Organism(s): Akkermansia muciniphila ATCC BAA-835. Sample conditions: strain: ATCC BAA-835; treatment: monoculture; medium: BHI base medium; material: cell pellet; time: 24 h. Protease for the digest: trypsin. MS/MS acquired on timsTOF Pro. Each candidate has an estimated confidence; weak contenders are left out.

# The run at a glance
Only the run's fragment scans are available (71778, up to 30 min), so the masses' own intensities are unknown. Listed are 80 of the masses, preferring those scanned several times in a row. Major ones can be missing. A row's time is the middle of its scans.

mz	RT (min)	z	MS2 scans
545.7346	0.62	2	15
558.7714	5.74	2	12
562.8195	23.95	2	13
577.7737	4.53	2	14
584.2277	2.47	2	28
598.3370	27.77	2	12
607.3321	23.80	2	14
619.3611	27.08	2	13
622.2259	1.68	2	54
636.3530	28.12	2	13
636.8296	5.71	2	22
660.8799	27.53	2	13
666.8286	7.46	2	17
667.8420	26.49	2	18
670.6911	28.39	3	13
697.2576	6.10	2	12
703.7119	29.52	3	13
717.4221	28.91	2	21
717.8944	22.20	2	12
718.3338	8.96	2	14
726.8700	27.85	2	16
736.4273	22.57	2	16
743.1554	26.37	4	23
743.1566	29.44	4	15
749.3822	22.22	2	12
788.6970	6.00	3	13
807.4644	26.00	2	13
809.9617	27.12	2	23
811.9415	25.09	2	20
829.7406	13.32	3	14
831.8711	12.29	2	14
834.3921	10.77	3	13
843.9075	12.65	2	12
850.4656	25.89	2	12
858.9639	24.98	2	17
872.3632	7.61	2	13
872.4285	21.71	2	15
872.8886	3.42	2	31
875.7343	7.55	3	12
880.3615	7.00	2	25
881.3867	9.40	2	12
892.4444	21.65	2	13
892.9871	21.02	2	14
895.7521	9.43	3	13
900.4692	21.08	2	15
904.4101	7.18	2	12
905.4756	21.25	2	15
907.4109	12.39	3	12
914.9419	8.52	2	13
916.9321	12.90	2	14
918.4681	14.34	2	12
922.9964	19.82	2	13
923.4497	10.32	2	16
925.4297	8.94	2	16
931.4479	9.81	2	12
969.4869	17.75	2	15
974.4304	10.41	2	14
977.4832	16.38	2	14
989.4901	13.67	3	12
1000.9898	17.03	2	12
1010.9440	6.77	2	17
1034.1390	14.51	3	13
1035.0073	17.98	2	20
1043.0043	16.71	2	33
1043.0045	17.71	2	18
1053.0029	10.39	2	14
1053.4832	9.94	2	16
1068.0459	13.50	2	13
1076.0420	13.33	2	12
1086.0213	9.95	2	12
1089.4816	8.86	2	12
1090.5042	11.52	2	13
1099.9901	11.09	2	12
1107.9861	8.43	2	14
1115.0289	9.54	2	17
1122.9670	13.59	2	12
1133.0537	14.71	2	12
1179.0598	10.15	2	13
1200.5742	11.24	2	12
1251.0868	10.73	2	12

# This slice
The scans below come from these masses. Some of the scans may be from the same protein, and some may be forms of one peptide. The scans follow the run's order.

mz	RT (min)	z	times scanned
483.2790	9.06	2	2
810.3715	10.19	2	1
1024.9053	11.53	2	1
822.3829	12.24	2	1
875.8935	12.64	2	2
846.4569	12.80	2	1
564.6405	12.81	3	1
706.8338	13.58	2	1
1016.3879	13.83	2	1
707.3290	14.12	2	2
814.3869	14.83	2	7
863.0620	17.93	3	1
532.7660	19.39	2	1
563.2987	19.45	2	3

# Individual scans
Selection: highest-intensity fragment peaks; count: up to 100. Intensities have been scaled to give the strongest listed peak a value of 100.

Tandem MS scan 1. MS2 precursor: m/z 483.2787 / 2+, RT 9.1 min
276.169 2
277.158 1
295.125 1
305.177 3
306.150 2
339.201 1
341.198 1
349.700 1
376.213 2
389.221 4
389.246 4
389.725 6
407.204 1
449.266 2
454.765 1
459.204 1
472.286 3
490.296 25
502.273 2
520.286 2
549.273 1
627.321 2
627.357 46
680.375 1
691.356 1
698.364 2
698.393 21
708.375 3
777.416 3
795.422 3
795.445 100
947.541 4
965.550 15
Call: GLPAHTITR (99%)
Protein: YD repeat protein (Amuc_1143, B2UR84)
Peak labels: 276.169 is y2 | 389.246 is y3 | 490.296 is y4 | 627.357 is y5 | 698.393 is y6 | 349.700 is y6 2+ | 795.445 is y7 | 454.765 is y8 2+ | 339.201 is b4 | 472.286 is y4-H2O | 305.177 is y5-H2O 2+ | 680.375 is y6-H2O | 389.221 is y7-H2O 2+ | 965.550 is precursor | 407.204 is int. PAHT | 520.286 is int. PAHTI

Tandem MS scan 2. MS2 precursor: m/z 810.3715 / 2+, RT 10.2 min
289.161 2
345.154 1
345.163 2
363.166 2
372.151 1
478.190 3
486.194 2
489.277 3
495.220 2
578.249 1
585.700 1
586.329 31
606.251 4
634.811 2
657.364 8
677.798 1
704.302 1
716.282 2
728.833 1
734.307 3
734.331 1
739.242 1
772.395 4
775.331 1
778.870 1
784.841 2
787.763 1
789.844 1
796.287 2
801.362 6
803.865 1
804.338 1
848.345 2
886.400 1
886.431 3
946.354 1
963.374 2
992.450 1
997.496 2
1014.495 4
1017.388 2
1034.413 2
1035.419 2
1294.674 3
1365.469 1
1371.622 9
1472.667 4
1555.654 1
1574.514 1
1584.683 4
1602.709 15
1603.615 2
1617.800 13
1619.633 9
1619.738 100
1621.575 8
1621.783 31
Call: FTNDQQNDAPSLNR (99%)
Protein: YD repeat protein (Amuc_1143, B2UR84)
Peak labels: 289.161 is y2 | 489.277 is y4 | 586.329 is y5 | 657.364 is y6 | 772.395 is y7 | 886.431 is y8 | 1014.495 is y9 | 1371.622 is y12 | 1472.667 is y13 | 363.166 is b3 | 478.190 is b4 | 606.251 is b5 | 734.307 is b6 | 848.345 is b7 | 963.374 is b8 | 1034.413 is b9 | 677.798 is y12-NH3 2+ | 345.154 is b3-H2O | 946.354 is b8-NH3 | 1017.388 is b9-NH3 | 801.362 is precursor-H2O 2+ | 1619.738 is precursor | 372.151 is int. DQQ | 486.194 is int. NDQQ | 1035.419 is b9 iso1

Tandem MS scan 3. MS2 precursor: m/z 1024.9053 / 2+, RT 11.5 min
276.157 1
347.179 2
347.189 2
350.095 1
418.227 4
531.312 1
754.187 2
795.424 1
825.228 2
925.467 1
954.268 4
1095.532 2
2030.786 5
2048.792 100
Call: C(cam)GC(cam)C(cam)TDAEGNEYTIAAEK (90%)
Protein: YD repeat protein (Amuc_1143, B2UR84)
Peak labels: 276.157 is y2 | 347.189 is y3 | 418.227 is y4 | 531.312 is y5 | 795.424 is y7 | 1095.532 is y10 | 754.187 is b6 | 825.228 is b7 | 954.268 is b8 | 350.095 is a3 | 2048.792 is precursor

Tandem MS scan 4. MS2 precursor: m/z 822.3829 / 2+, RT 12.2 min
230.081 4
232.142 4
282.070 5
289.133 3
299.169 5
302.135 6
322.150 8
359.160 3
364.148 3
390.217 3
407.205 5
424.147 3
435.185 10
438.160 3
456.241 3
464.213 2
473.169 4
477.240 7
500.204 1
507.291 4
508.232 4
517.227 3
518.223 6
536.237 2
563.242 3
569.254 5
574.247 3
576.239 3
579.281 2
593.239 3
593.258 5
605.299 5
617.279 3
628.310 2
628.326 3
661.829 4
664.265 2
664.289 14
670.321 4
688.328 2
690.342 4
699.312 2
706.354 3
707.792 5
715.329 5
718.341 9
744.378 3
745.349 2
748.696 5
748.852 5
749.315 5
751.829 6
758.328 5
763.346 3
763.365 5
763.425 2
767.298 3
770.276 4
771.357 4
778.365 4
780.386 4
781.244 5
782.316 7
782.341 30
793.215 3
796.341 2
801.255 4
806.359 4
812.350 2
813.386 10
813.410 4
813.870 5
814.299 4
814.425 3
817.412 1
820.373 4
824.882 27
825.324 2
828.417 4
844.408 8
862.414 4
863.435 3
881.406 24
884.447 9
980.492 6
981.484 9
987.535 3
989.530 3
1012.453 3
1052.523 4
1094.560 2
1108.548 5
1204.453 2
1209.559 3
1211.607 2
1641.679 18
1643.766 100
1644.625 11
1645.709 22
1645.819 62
Call: FSAETGAVVGM(ox)TSASGR (99%)
Protein: YD repeat protein (Amuc_1143, B2UR84)
Peak labels: 232.142 is y2 | 390.217 is y4 | 477.240 is y5 | 782.341 is y8 | 881.406 is y9 | 980.492 is y10 | 1108.548 is y12 | 605.299 is y13 2+ | 748.852 is y16 2+ | 435.185 is b4 | 536.237 is b5 | 593.258 is b6 | 664.289 is b7 | 763.365 is b8 | 862.414 is b9 | 817.412 is y9-CH4SO | 518.223 is b5-H2O | 745.349 is b8-H2O | 844.408 is b9-H2O | 813.386 is precursor-H2O 2+ | 813.870 is precursor-NH3 2+ | 1643.766 is precursor | 302.135 is int. AET

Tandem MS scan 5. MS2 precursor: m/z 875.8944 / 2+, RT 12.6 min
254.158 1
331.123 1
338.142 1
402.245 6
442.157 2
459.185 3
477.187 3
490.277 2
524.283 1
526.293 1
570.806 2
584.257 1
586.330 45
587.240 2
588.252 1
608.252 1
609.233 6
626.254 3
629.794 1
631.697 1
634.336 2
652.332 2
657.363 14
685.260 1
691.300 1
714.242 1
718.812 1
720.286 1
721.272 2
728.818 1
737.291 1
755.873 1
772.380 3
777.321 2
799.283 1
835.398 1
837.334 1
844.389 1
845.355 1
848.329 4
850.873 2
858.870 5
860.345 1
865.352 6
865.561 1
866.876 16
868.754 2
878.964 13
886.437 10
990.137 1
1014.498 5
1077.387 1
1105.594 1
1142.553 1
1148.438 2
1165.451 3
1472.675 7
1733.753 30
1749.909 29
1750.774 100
Compared with scan 2, the neutral mass is about 131.05 Da heavier. The peaks in common include that scan's y5, y6, y8, y9 and y13. Shifted by that mass: that scan's b4 to 609.233 (b5 here), b5 to 737.291 (b6 here), b6 to 865.352 (b7 here), b9 to 1165.451 (b10 here).
Call: MFTNDQQNDAPSLNR (99%)
Protein: YD repeat protein (Amuc_1143, B2UR84)
Peak labels: 402.245 is y3 | 586.330 is y5 | 657.363 is y6 | 886.437 is y8 | 1014.498 is y9 | 1142.553 is y10 | 1472.675 is y13 | 609.233 is b5 | 737.291 is b6 | 865.352 is b7 | 1165.451 is b10 | 477.187 is b4-NH3 | 848.329 is b7-NH3 | 1077.387 is b9-NH3 | 1148.438 is b10-NH3 | 866.876 is precursor-H2O 2+ | 1750.774 is precursor | 331.123 is int. TND | 459.185 is int. TNDQ

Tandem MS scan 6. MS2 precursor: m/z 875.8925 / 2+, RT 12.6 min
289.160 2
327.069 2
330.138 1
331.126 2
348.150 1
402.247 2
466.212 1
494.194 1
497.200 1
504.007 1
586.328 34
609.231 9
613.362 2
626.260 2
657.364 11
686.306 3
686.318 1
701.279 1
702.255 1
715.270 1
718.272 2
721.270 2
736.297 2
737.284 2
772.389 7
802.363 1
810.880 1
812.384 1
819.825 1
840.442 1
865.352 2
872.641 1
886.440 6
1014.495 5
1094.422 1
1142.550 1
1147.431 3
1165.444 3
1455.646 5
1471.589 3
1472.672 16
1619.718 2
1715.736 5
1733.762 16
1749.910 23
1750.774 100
Same precursor as scan 5 and at about the same time. Recurring here: scan 5's b10, y3, y5, y6, y8, y9, y10 and y13.
Call: MFTNDQQNDAPSLNR (99%)
Protein: YD repeat protein (Amuc_1143, B2UR84)
Peak labels: 289.160 is y2 | 402.247 is y3 | 586.328 is y5 | 657.364 is y6 | 772.389 is y7 | 886.440 is y8 | 1014.495 is y9 | 1142.550 is y10 | 686.318 is y12 2+ | 1472.672 is y13 | 1619.718 is y14 | 609.231 is b5 | 737.284 is b6 | 865.352 is b7 | 1094.422 is b9 | 1165.444 is b10 | 1455.646 is y13-NH3 | 1147.431 is b10-H2O | 1750.774 is precursor | 331.126 is int. TND

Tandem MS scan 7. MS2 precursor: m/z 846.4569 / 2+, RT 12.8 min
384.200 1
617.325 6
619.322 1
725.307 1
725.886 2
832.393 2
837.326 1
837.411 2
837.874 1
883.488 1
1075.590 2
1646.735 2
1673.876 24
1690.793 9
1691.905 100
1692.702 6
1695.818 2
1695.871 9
Call: QIAQDHGVIIPAGTSGK (60%)
Protein: CDP-diacylglycerol--glycerol-3-phosphate 3-phosphatidyltransferase (Amuc_0012, B2UL70), if the peptide is right
Peak labels: 617.325 is y7 | 725.886 is y15 2+ | 1075.590 is b10 | 832.393 is b8-NH3 | 1691.905 is precursor

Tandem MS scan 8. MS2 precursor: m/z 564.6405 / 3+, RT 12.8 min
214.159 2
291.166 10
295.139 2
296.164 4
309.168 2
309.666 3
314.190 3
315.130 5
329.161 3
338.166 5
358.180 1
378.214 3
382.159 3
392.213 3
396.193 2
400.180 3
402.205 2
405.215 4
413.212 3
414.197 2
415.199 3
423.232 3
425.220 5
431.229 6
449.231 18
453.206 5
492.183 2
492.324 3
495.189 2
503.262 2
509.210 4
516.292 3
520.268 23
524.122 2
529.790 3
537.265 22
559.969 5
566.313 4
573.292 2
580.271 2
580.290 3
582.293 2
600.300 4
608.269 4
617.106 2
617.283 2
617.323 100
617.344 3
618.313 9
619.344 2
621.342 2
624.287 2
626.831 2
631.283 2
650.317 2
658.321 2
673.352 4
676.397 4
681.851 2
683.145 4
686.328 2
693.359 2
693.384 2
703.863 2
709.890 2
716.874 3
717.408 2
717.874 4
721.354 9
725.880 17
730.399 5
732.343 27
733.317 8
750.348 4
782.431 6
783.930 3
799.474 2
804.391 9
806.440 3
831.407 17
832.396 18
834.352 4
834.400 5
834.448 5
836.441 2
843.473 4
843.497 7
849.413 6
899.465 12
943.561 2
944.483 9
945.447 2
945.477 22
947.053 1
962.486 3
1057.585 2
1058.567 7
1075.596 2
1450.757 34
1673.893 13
Call: QIAQDHGVIIPAGTSGK (99%)
Protein: CDP-diacylglycerol--glycerol-3-phosphate 3-phosphatidyltransferase (Amuc_0012, B2UL70)
Peak labels: 291.166 is y3 | 392.213 is y4 | 449.231 is y5 | 520.268 is y6 | 617.323 is y7 | 309.168 is y7 2+ | 730.399 is y8 | 843.497 is y9 | 1450.757 is y15 | 725.880 is y15 2+ | 782.431 is y16 2+ | 750.348 is b7 | 849.413 is b8 | 425.220 is b8 2+ | 962.486 is b9 | 1075.596 is b10 | 431.229 is y5-H2O | 600.300 is y7-NH3 | 681.851 is y14-NH3 2+ | 716.874 is y15-H2O 2+ | 296.164 is b3-NH3 | 423.232 is b4-H2O | 338.166 is b6-H2O 2+ | 732.343 is b7-H2O | 733.317 is b7-NH3 | 831.407 is b8-H2O | 832.396 is b8-NH3 | 944.483 is b9-H2O | 945.477 is b9-NH3 | 1057.585 is b10-H2O | 1058.567 is b10-NH3 | 529.790 is b10-NH3 2+ | 214.159 is a2 | 315.130 is int. AQD | 414.197 is int. PAGTS

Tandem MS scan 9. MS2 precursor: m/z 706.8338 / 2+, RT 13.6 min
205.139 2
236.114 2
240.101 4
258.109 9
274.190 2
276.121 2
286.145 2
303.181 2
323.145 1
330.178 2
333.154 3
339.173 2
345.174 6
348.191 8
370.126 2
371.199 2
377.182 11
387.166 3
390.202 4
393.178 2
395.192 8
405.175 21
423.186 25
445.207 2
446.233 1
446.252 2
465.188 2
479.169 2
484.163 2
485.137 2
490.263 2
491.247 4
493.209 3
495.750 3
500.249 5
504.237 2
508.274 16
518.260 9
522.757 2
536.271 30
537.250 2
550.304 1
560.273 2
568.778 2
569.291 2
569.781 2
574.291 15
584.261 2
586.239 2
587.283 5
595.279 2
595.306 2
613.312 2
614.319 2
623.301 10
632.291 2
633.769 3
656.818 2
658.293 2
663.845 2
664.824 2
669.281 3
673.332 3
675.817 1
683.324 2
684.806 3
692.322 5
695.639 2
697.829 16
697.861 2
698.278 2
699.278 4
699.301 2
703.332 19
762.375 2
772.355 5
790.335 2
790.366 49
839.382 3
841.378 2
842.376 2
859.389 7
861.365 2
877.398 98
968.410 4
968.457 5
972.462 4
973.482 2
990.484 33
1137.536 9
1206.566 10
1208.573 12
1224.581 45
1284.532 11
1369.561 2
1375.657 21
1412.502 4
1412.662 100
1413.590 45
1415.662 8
Call: TSSFLSSEENGVR (99%)
Protein: YD repeat protein (Amuc_1143, B2UR84)
Peak labels: 274.190 is y2 | 574.291 is y5 | 703.332 is y6 | 790.366 is y7 | 877.398 is y8 | 990.484 is y9 | 495.750 is y9 2+ | 1137.536 is y10 | 1224.581 is y11 | 276.121 is b3 | 423.186 is b4 | 536.271 is b5 | 623.301 is b6 | 839.382 is b8 | 968.410 is b9 | 772.355 is y7-H2O | 859.389 is y8-H2O | 972.462 is y9-H2O | 560.273 is y10-H2O 2+ | 1206.566 is y11-H2O | 258.109 is b3-H2O | 405.175 is b4-H2O | 518.260 is b5-H2O | 692.322 is b7-H2O | 395.192 is a4 | 508.274 is a5 | 595.306 is a6 | 697.829 is precursor-H2O 2+ | 1412.662 is precursor | 330.178 is int. SFL-H2O | 348.191 is int. SFL

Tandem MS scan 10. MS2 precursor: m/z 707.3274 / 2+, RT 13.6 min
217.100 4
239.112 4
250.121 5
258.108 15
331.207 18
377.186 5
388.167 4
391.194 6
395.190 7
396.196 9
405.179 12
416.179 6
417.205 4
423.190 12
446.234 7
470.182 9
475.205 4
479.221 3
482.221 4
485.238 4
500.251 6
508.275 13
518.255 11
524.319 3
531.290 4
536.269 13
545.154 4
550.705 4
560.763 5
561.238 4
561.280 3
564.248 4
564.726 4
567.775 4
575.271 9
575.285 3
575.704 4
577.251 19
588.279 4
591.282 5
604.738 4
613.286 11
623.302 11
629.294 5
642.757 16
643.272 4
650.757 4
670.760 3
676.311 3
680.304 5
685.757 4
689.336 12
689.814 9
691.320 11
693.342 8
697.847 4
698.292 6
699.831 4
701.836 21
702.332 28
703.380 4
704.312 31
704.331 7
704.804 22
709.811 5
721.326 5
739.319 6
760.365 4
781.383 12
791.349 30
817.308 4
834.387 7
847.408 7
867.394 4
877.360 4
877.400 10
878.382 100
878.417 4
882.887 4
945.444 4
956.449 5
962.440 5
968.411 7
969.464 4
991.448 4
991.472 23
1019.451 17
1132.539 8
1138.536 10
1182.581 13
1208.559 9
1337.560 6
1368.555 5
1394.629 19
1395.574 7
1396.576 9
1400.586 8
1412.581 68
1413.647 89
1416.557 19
Relative to scan 9, the neutral mass is about 0.99 Da heavier. Shared peaks include that scan's b4, b5, b6 and b9. Moved by the same mass: that scan's y6 to 704.312, y7 to 791.349, y8 to 878.382, y9 to 991.472, y10 to 1138.536.
Call: TSSFLSSEEN(deam)GVR (99%)
Protein: YD repeat protein (Amuc_1143, B2UR84)
Peak labels: 331.207 is y3 | 446.234 is y4 | 704.312 is y6 | 791.349 is y7 | 878.382 is y8 | 991.472 is y9 | 1138.536 is y10 | 613.286 is y11 2+ | 423.190 is b4 | 536.269 is b5 | 623.302 is b6 | 968.411 is b9 | 560.763 is y10-H2O 2+ | 258.108 is b3-H2O | 405.179 is b4-H2O | 518.255 is b5-H2O | 395.190 is a4 | 508.275 is a5 | 1413.647 is precursor

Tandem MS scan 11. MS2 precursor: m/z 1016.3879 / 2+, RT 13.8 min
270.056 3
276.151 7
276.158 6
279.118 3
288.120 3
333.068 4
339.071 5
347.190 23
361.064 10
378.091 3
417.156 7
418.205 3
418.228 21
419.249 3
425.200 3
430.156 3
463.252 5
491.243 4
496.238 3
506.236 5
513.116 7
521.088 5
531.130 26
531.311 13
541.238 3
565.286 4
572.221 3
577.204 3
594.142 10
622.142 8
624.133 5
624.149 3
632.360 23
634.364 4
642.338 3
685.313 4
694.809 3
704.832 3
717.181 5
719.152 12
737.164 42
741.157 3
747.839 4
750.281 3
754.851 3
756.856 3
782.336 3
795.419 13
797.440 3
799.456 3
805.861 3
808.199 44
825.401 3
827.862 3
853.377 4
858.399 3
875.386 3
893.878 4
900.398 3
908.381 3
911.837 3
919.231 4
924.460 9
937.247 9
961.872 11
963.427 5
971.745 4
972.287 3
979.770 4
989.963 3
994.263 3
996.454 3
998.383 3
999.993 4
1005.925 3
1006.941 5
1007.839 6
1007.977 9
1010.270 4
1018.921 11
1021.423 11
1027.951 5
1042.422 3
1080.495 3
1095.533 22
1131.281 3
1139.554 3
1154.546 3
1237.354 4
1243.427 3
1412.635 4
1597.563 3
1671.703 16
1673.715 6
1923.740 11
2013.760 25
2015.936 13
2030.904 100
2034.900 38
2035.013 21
Relative to scan 3, this peptide measures about 17.03 Da lighter. Recurring here: that scan's y2, y3, y4, y5, y7 and y10. Moved by the same mass: that scan's b6 to 737.164, b7 to 808.199, b8 to 937.247.
Call: C(pyrocam)GC(cam)C(cam)TDAEGNEYTIAAEK (75%)
Protein: YD repeat protein (Amuc_1143, B2UR84), if the peptide is right
Peak labels: 276.158 is y2 | 347.190 is y3 | 418.228 is y4 | 531.311 is y5 | 632.360 is y6 | 795.419 is y7 | 924.460 is y8 | 1095.533 is y10 | 1671.703 is y15 | 361.064 is b3 | 521.088 is b4 | 622.142 is b5 | 737.164 is b6 | 808.199 is b7 | 937.247 is b8 | 994.263 is b9 | 1237.354 is b11 | 747.839 is y14-NH3 2+ | 719.152 is b6-H2O | 919.231 is b8-H2O | 333.068 is a3 | 594.142 is a5 | 288.120 is int. TDA | 378.091 is int. GC(cam)C(cam) | 430.156 is int. EGNE

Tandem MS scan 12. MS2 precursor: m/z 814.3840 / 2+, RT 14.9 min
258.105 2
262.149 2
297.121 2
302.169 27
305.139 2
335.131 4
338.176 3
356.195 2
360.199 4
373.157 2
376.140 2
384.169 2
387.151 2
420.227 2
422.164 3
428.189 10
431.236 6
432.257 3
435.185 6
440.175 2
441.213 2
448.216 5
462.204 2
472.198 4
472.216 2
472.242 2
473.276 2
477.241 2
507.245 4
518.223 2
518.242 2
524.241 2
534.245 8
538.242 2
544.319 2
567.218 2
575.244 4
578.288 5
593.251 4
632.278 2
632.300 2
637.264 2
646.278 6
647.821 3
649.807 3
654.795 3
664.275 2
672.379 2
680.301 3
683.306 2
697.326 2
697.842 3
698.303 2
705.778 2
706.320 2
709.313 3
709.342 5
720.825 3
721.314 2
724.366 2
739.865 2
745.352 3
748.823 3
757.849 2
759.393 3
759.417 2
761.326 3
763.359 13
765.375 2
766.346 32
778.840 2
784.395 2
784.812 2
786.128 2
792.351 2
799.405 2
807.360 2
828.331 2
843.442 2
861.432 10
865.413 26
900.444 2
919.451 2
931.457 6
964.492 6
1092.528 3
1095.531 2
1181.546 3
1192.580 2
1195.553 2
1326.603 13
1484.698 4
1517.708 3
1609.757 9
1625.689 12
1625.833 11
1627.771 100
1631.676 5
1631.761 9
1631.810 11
Compared with scan 4, this peptide measures about 16.00 Da lighter. Recurring here: scan 4's b4, b6, b8 and y5. Moved by the same mass: that scan's y8 to 766.346, y9 to 865.413, y10 to 964.492, y12 to 1092.528.
Call: FSAETGAVVGMTSASGR (90%)
Protein: YD repeat protein (Amuc_1143, B2UR84)
Peak labels: 477.241 is y5 | 578.288 is y6 | 709.342 is y7 | 766.346 is y8 | 865.413 is y9 | 964.492 is y10 | 1092.528 is y12 | 435.185 is b4 | 593.251 is b6 | 763.359 is b8 | 919.451 is b10 | 518.223 is b5-H2O | 575.244 is b6-H2O | 646.278 is b7-H2O | 745.352 is b8-H2O | 1627.771 is precursor

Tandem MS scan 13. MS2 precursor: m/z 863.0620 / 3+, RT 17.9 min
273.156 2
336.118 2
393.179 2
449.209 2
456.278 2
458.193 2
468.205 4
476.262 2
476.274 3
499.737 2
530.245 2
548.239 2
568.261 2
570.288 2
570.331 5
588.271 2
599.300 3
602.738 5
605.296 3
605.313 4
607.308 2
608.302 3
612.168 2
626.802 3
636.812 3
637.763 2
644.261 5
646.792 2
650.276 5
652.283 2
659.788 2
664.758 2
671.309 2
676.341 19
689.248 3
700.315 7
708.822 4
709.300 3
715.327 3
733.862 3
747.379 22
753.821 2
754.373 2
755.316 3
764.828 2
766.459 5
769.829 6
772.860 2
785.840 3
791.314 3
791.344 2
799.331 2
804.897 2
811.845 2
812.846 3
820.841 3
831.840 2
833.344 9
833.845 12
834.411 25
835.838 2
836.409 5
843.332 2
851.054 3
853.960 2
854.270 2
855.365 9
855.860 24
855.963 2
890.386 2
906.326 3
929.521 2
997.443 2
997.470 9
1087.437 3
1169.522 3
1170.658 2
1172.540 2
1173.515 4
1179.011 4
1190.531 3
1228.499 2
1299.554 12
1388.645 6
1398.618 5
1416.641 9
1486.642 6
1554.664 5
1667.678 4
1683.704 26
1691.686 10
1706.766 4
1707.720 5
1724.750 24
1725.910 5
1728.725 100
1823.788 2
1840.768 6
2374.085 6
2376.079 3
Call: NVSNTYDHEGSLVSSYSAAEGLMR (90%)
Protein: YD repeat protein (Amuc_1143, B2UR84)
Peak labels: 476.262 is y4 | 605.313 is y5 | 676.341 is y6 | 747.379 is y7 | 834.411 is y8 | 997.470 is y9 | 2374.085 is y22 | 602.738 is b11 2+ | 1416.641 is b13 | 708.822 is b13 2+ | 1840.768 is b17 | 588.271 is y5-NH3 | 626.802 is y12-H2O 2+ | 1179.011 is y22-NH3 2+ | 1299.554 is b12-H2O | 650.276 is b12-H2O 2+ | 1398.618 is b13-H2O | 700.315 is b13-NH3 2+ | 1486.642 is b14-NH3 | 1823.788 is b17-NH3 | 273.156 is a3 | 1388.645 is a13

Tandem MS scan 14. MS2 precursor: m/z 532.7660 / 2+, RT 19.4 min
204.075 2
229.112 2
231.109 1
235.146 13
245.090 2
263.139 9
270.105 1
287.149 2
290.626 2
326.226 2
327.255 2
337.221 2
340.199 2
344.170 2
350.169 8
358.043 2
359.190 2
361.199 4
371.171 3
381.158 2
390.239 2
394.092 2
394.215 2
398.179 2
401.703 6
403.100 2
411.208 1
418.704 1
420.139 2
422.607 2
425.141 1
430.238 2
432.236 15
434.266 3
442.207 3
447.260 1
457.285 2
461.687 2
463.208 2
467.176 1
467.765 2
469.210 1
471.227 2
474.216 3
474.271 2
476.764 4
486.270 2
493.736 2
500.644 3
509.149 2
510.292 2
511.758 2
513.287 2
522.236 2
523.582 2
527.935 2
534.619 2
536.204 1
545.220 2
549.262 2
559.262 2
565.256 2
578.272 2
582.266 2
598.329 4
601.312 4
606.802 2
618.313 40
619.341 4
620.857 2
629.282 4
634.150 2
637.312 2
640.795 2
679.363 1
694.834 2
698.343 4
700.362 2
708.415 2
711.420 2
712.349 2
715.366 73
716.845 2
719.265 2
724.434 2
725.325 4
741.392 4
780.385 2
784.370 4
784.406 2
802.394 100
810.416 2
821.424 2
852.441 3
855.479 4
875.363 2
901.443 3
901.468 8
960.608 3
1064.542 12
Call: YVSPWAWR (99%)
Protein: YD repeat protein (Amuc_1143, B2UR84)
Peak labels: 361.199 is y2 | 432.236 is y3 | 618.313 is y4 | 715.366 is y5 | 802.394 is y6 | 401.703 is y6 2+ | 901.468 is y7 | 263.139 is b2 | 350.169 is b3 | 344.170 is y2-NH3 | 698.343 is y5-NH3 | 235.146 is a2 | 371.171 is int. SPW | 442.207 is int. SPWA

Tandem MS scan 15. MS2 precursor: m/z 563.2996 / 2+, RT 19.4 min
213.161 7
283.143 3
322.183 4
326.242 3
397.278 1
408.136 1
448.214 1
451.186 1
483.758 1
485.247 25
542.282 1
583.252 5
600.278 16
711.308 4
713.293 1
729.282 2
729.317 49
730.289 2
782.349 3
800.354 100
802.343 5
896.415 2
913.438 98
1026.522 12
Call: VLLAEDYFR (99%)
Protein: YD repeat protein (Amuc_1143, B2UR84)
Peak labels: 322.183 is y2 | 485.247 is y3 | 600.278 is y4 | 729.317 is y5 | 800.354 is y6 | 913.438 is y7 | 1026.522 is y8 | 213.161 is b2 | 326.242 is b3 | 397.278 is b4 | 583.252 is y4-NH3 | 711.308 is y5-H2O | 782.349 is y6-H2O | 896.415 is y7-NH3 | 448.214 is y7-H2O 2+ | 408.136 is int. EDY

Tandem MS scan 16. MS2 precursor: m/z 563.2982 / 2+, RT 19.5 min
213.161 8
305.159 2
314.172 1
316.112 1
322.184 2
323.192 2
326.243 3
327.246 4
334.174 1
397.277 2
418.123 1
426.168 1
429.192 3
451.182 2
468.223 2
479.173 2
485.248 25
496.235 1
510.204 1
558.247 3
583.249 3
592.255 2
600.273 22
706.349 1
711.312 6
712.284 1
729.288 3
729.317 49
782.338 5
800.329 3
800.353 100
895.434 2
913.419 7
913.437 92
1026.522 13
The same precursor as scan 15 and at about the same time. The peaks in common include that scan's b4, y2, y3, y4, y5, y6, y7 and y8.
Call: VLLAEDYFR (99%)
Protein: YD repeat protein (Amuc_1143, B2UR84)
Peak labels: 322.184 is y2 | 485.248 is y3 | 600.273 is y4 | 729.317 is y5 | 800.353 is y6 | 913.437 is y7 | 1026.522 is y8 | 213.161 is b2 | 326.243 is b3 | 397.277 is b4 | 305.159 is y2-NH3 | 468.223 is y3-NH3 | 583.249 is y4-NH3 | 711.312 is y5-H2O | 712.284 is y5-NH3 | 782.338 is y6-H2O | 895.434 is y7-H2O | 314.172 is int. LAE | 316.112 is int. AED | 479.173 is int. AEDY

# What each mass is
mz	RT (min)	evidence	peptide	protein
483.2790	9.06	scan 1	GLPAHTITR	YD repeat protein (B2UR84)
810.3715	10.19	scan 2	FTNDQQNDAPSLNR	YD repeat protein (B2UR84)
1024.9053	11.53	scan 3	C(cam)GC(cam)C(cam)TDAEGNEYTIAAEK	YD repeat protein (B2UR84)
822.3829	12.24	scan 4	FSAETGAVVGM(ox)TSASGR	YD repeat protein (B2UR84)
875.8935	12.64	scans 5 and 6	MFTNDQQNDAPSLNR	YD repeat protein (B2UR84)
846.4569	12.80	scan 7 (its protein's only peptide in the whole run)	QIAQDHGVIIPAGTSGK (uncertain)	CDP-diacylglycerol--glycerol-3-phosphate 3-phosphatidyltransferase (B2UL70), if the peptide is right (rests on one peptide)
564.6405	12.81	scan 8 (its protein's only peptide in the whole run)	QIAQDHGVIIPAGTSGK	CDP-diacylglycerol--glycerol-3-phosphate 3-phosphatidyltransferase (B2UL70) (rests on one peptide)
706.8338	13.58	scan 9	TSSFLSSEENGVR	YD repeat protein (B2UR84)
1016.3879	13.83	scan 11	C(pyrocam)GC(cam)C(cam)TDAEGNEYTIAAEK (uncertain)	YD repeat protein (B2UR84), if the peptide is right
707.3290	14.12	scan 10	TSSFLSSEEN(deam)GVR	YD repeat protein (B2UR84)
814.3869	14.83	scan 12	FSAETGAVVGMTSASGR	YD repeat protein (B2UR84)
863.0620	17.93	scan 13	NVSNTYDHEGSLVSSYSAAEGLMR	YD repeat protein (B2UR84)
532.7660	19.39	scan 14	YVSPWAWR	YD repeat protein (B2UR84)
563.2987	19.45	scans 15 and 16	VLLAEDYFR	YD repeat protein (B2UR84)

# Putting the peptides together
- Scans 1, 2, 3, 4, 5, 6, 9, 10, 12, 13, 14, 15 and 16: 9 peptides of YD repeat protein (Amuc_1143, B2UR84). These scans cover residues 1-15, 215-232, 282-289, 363-412, 448-460 and 470-478 of its 1991 residues. Scan 11 may belong here too.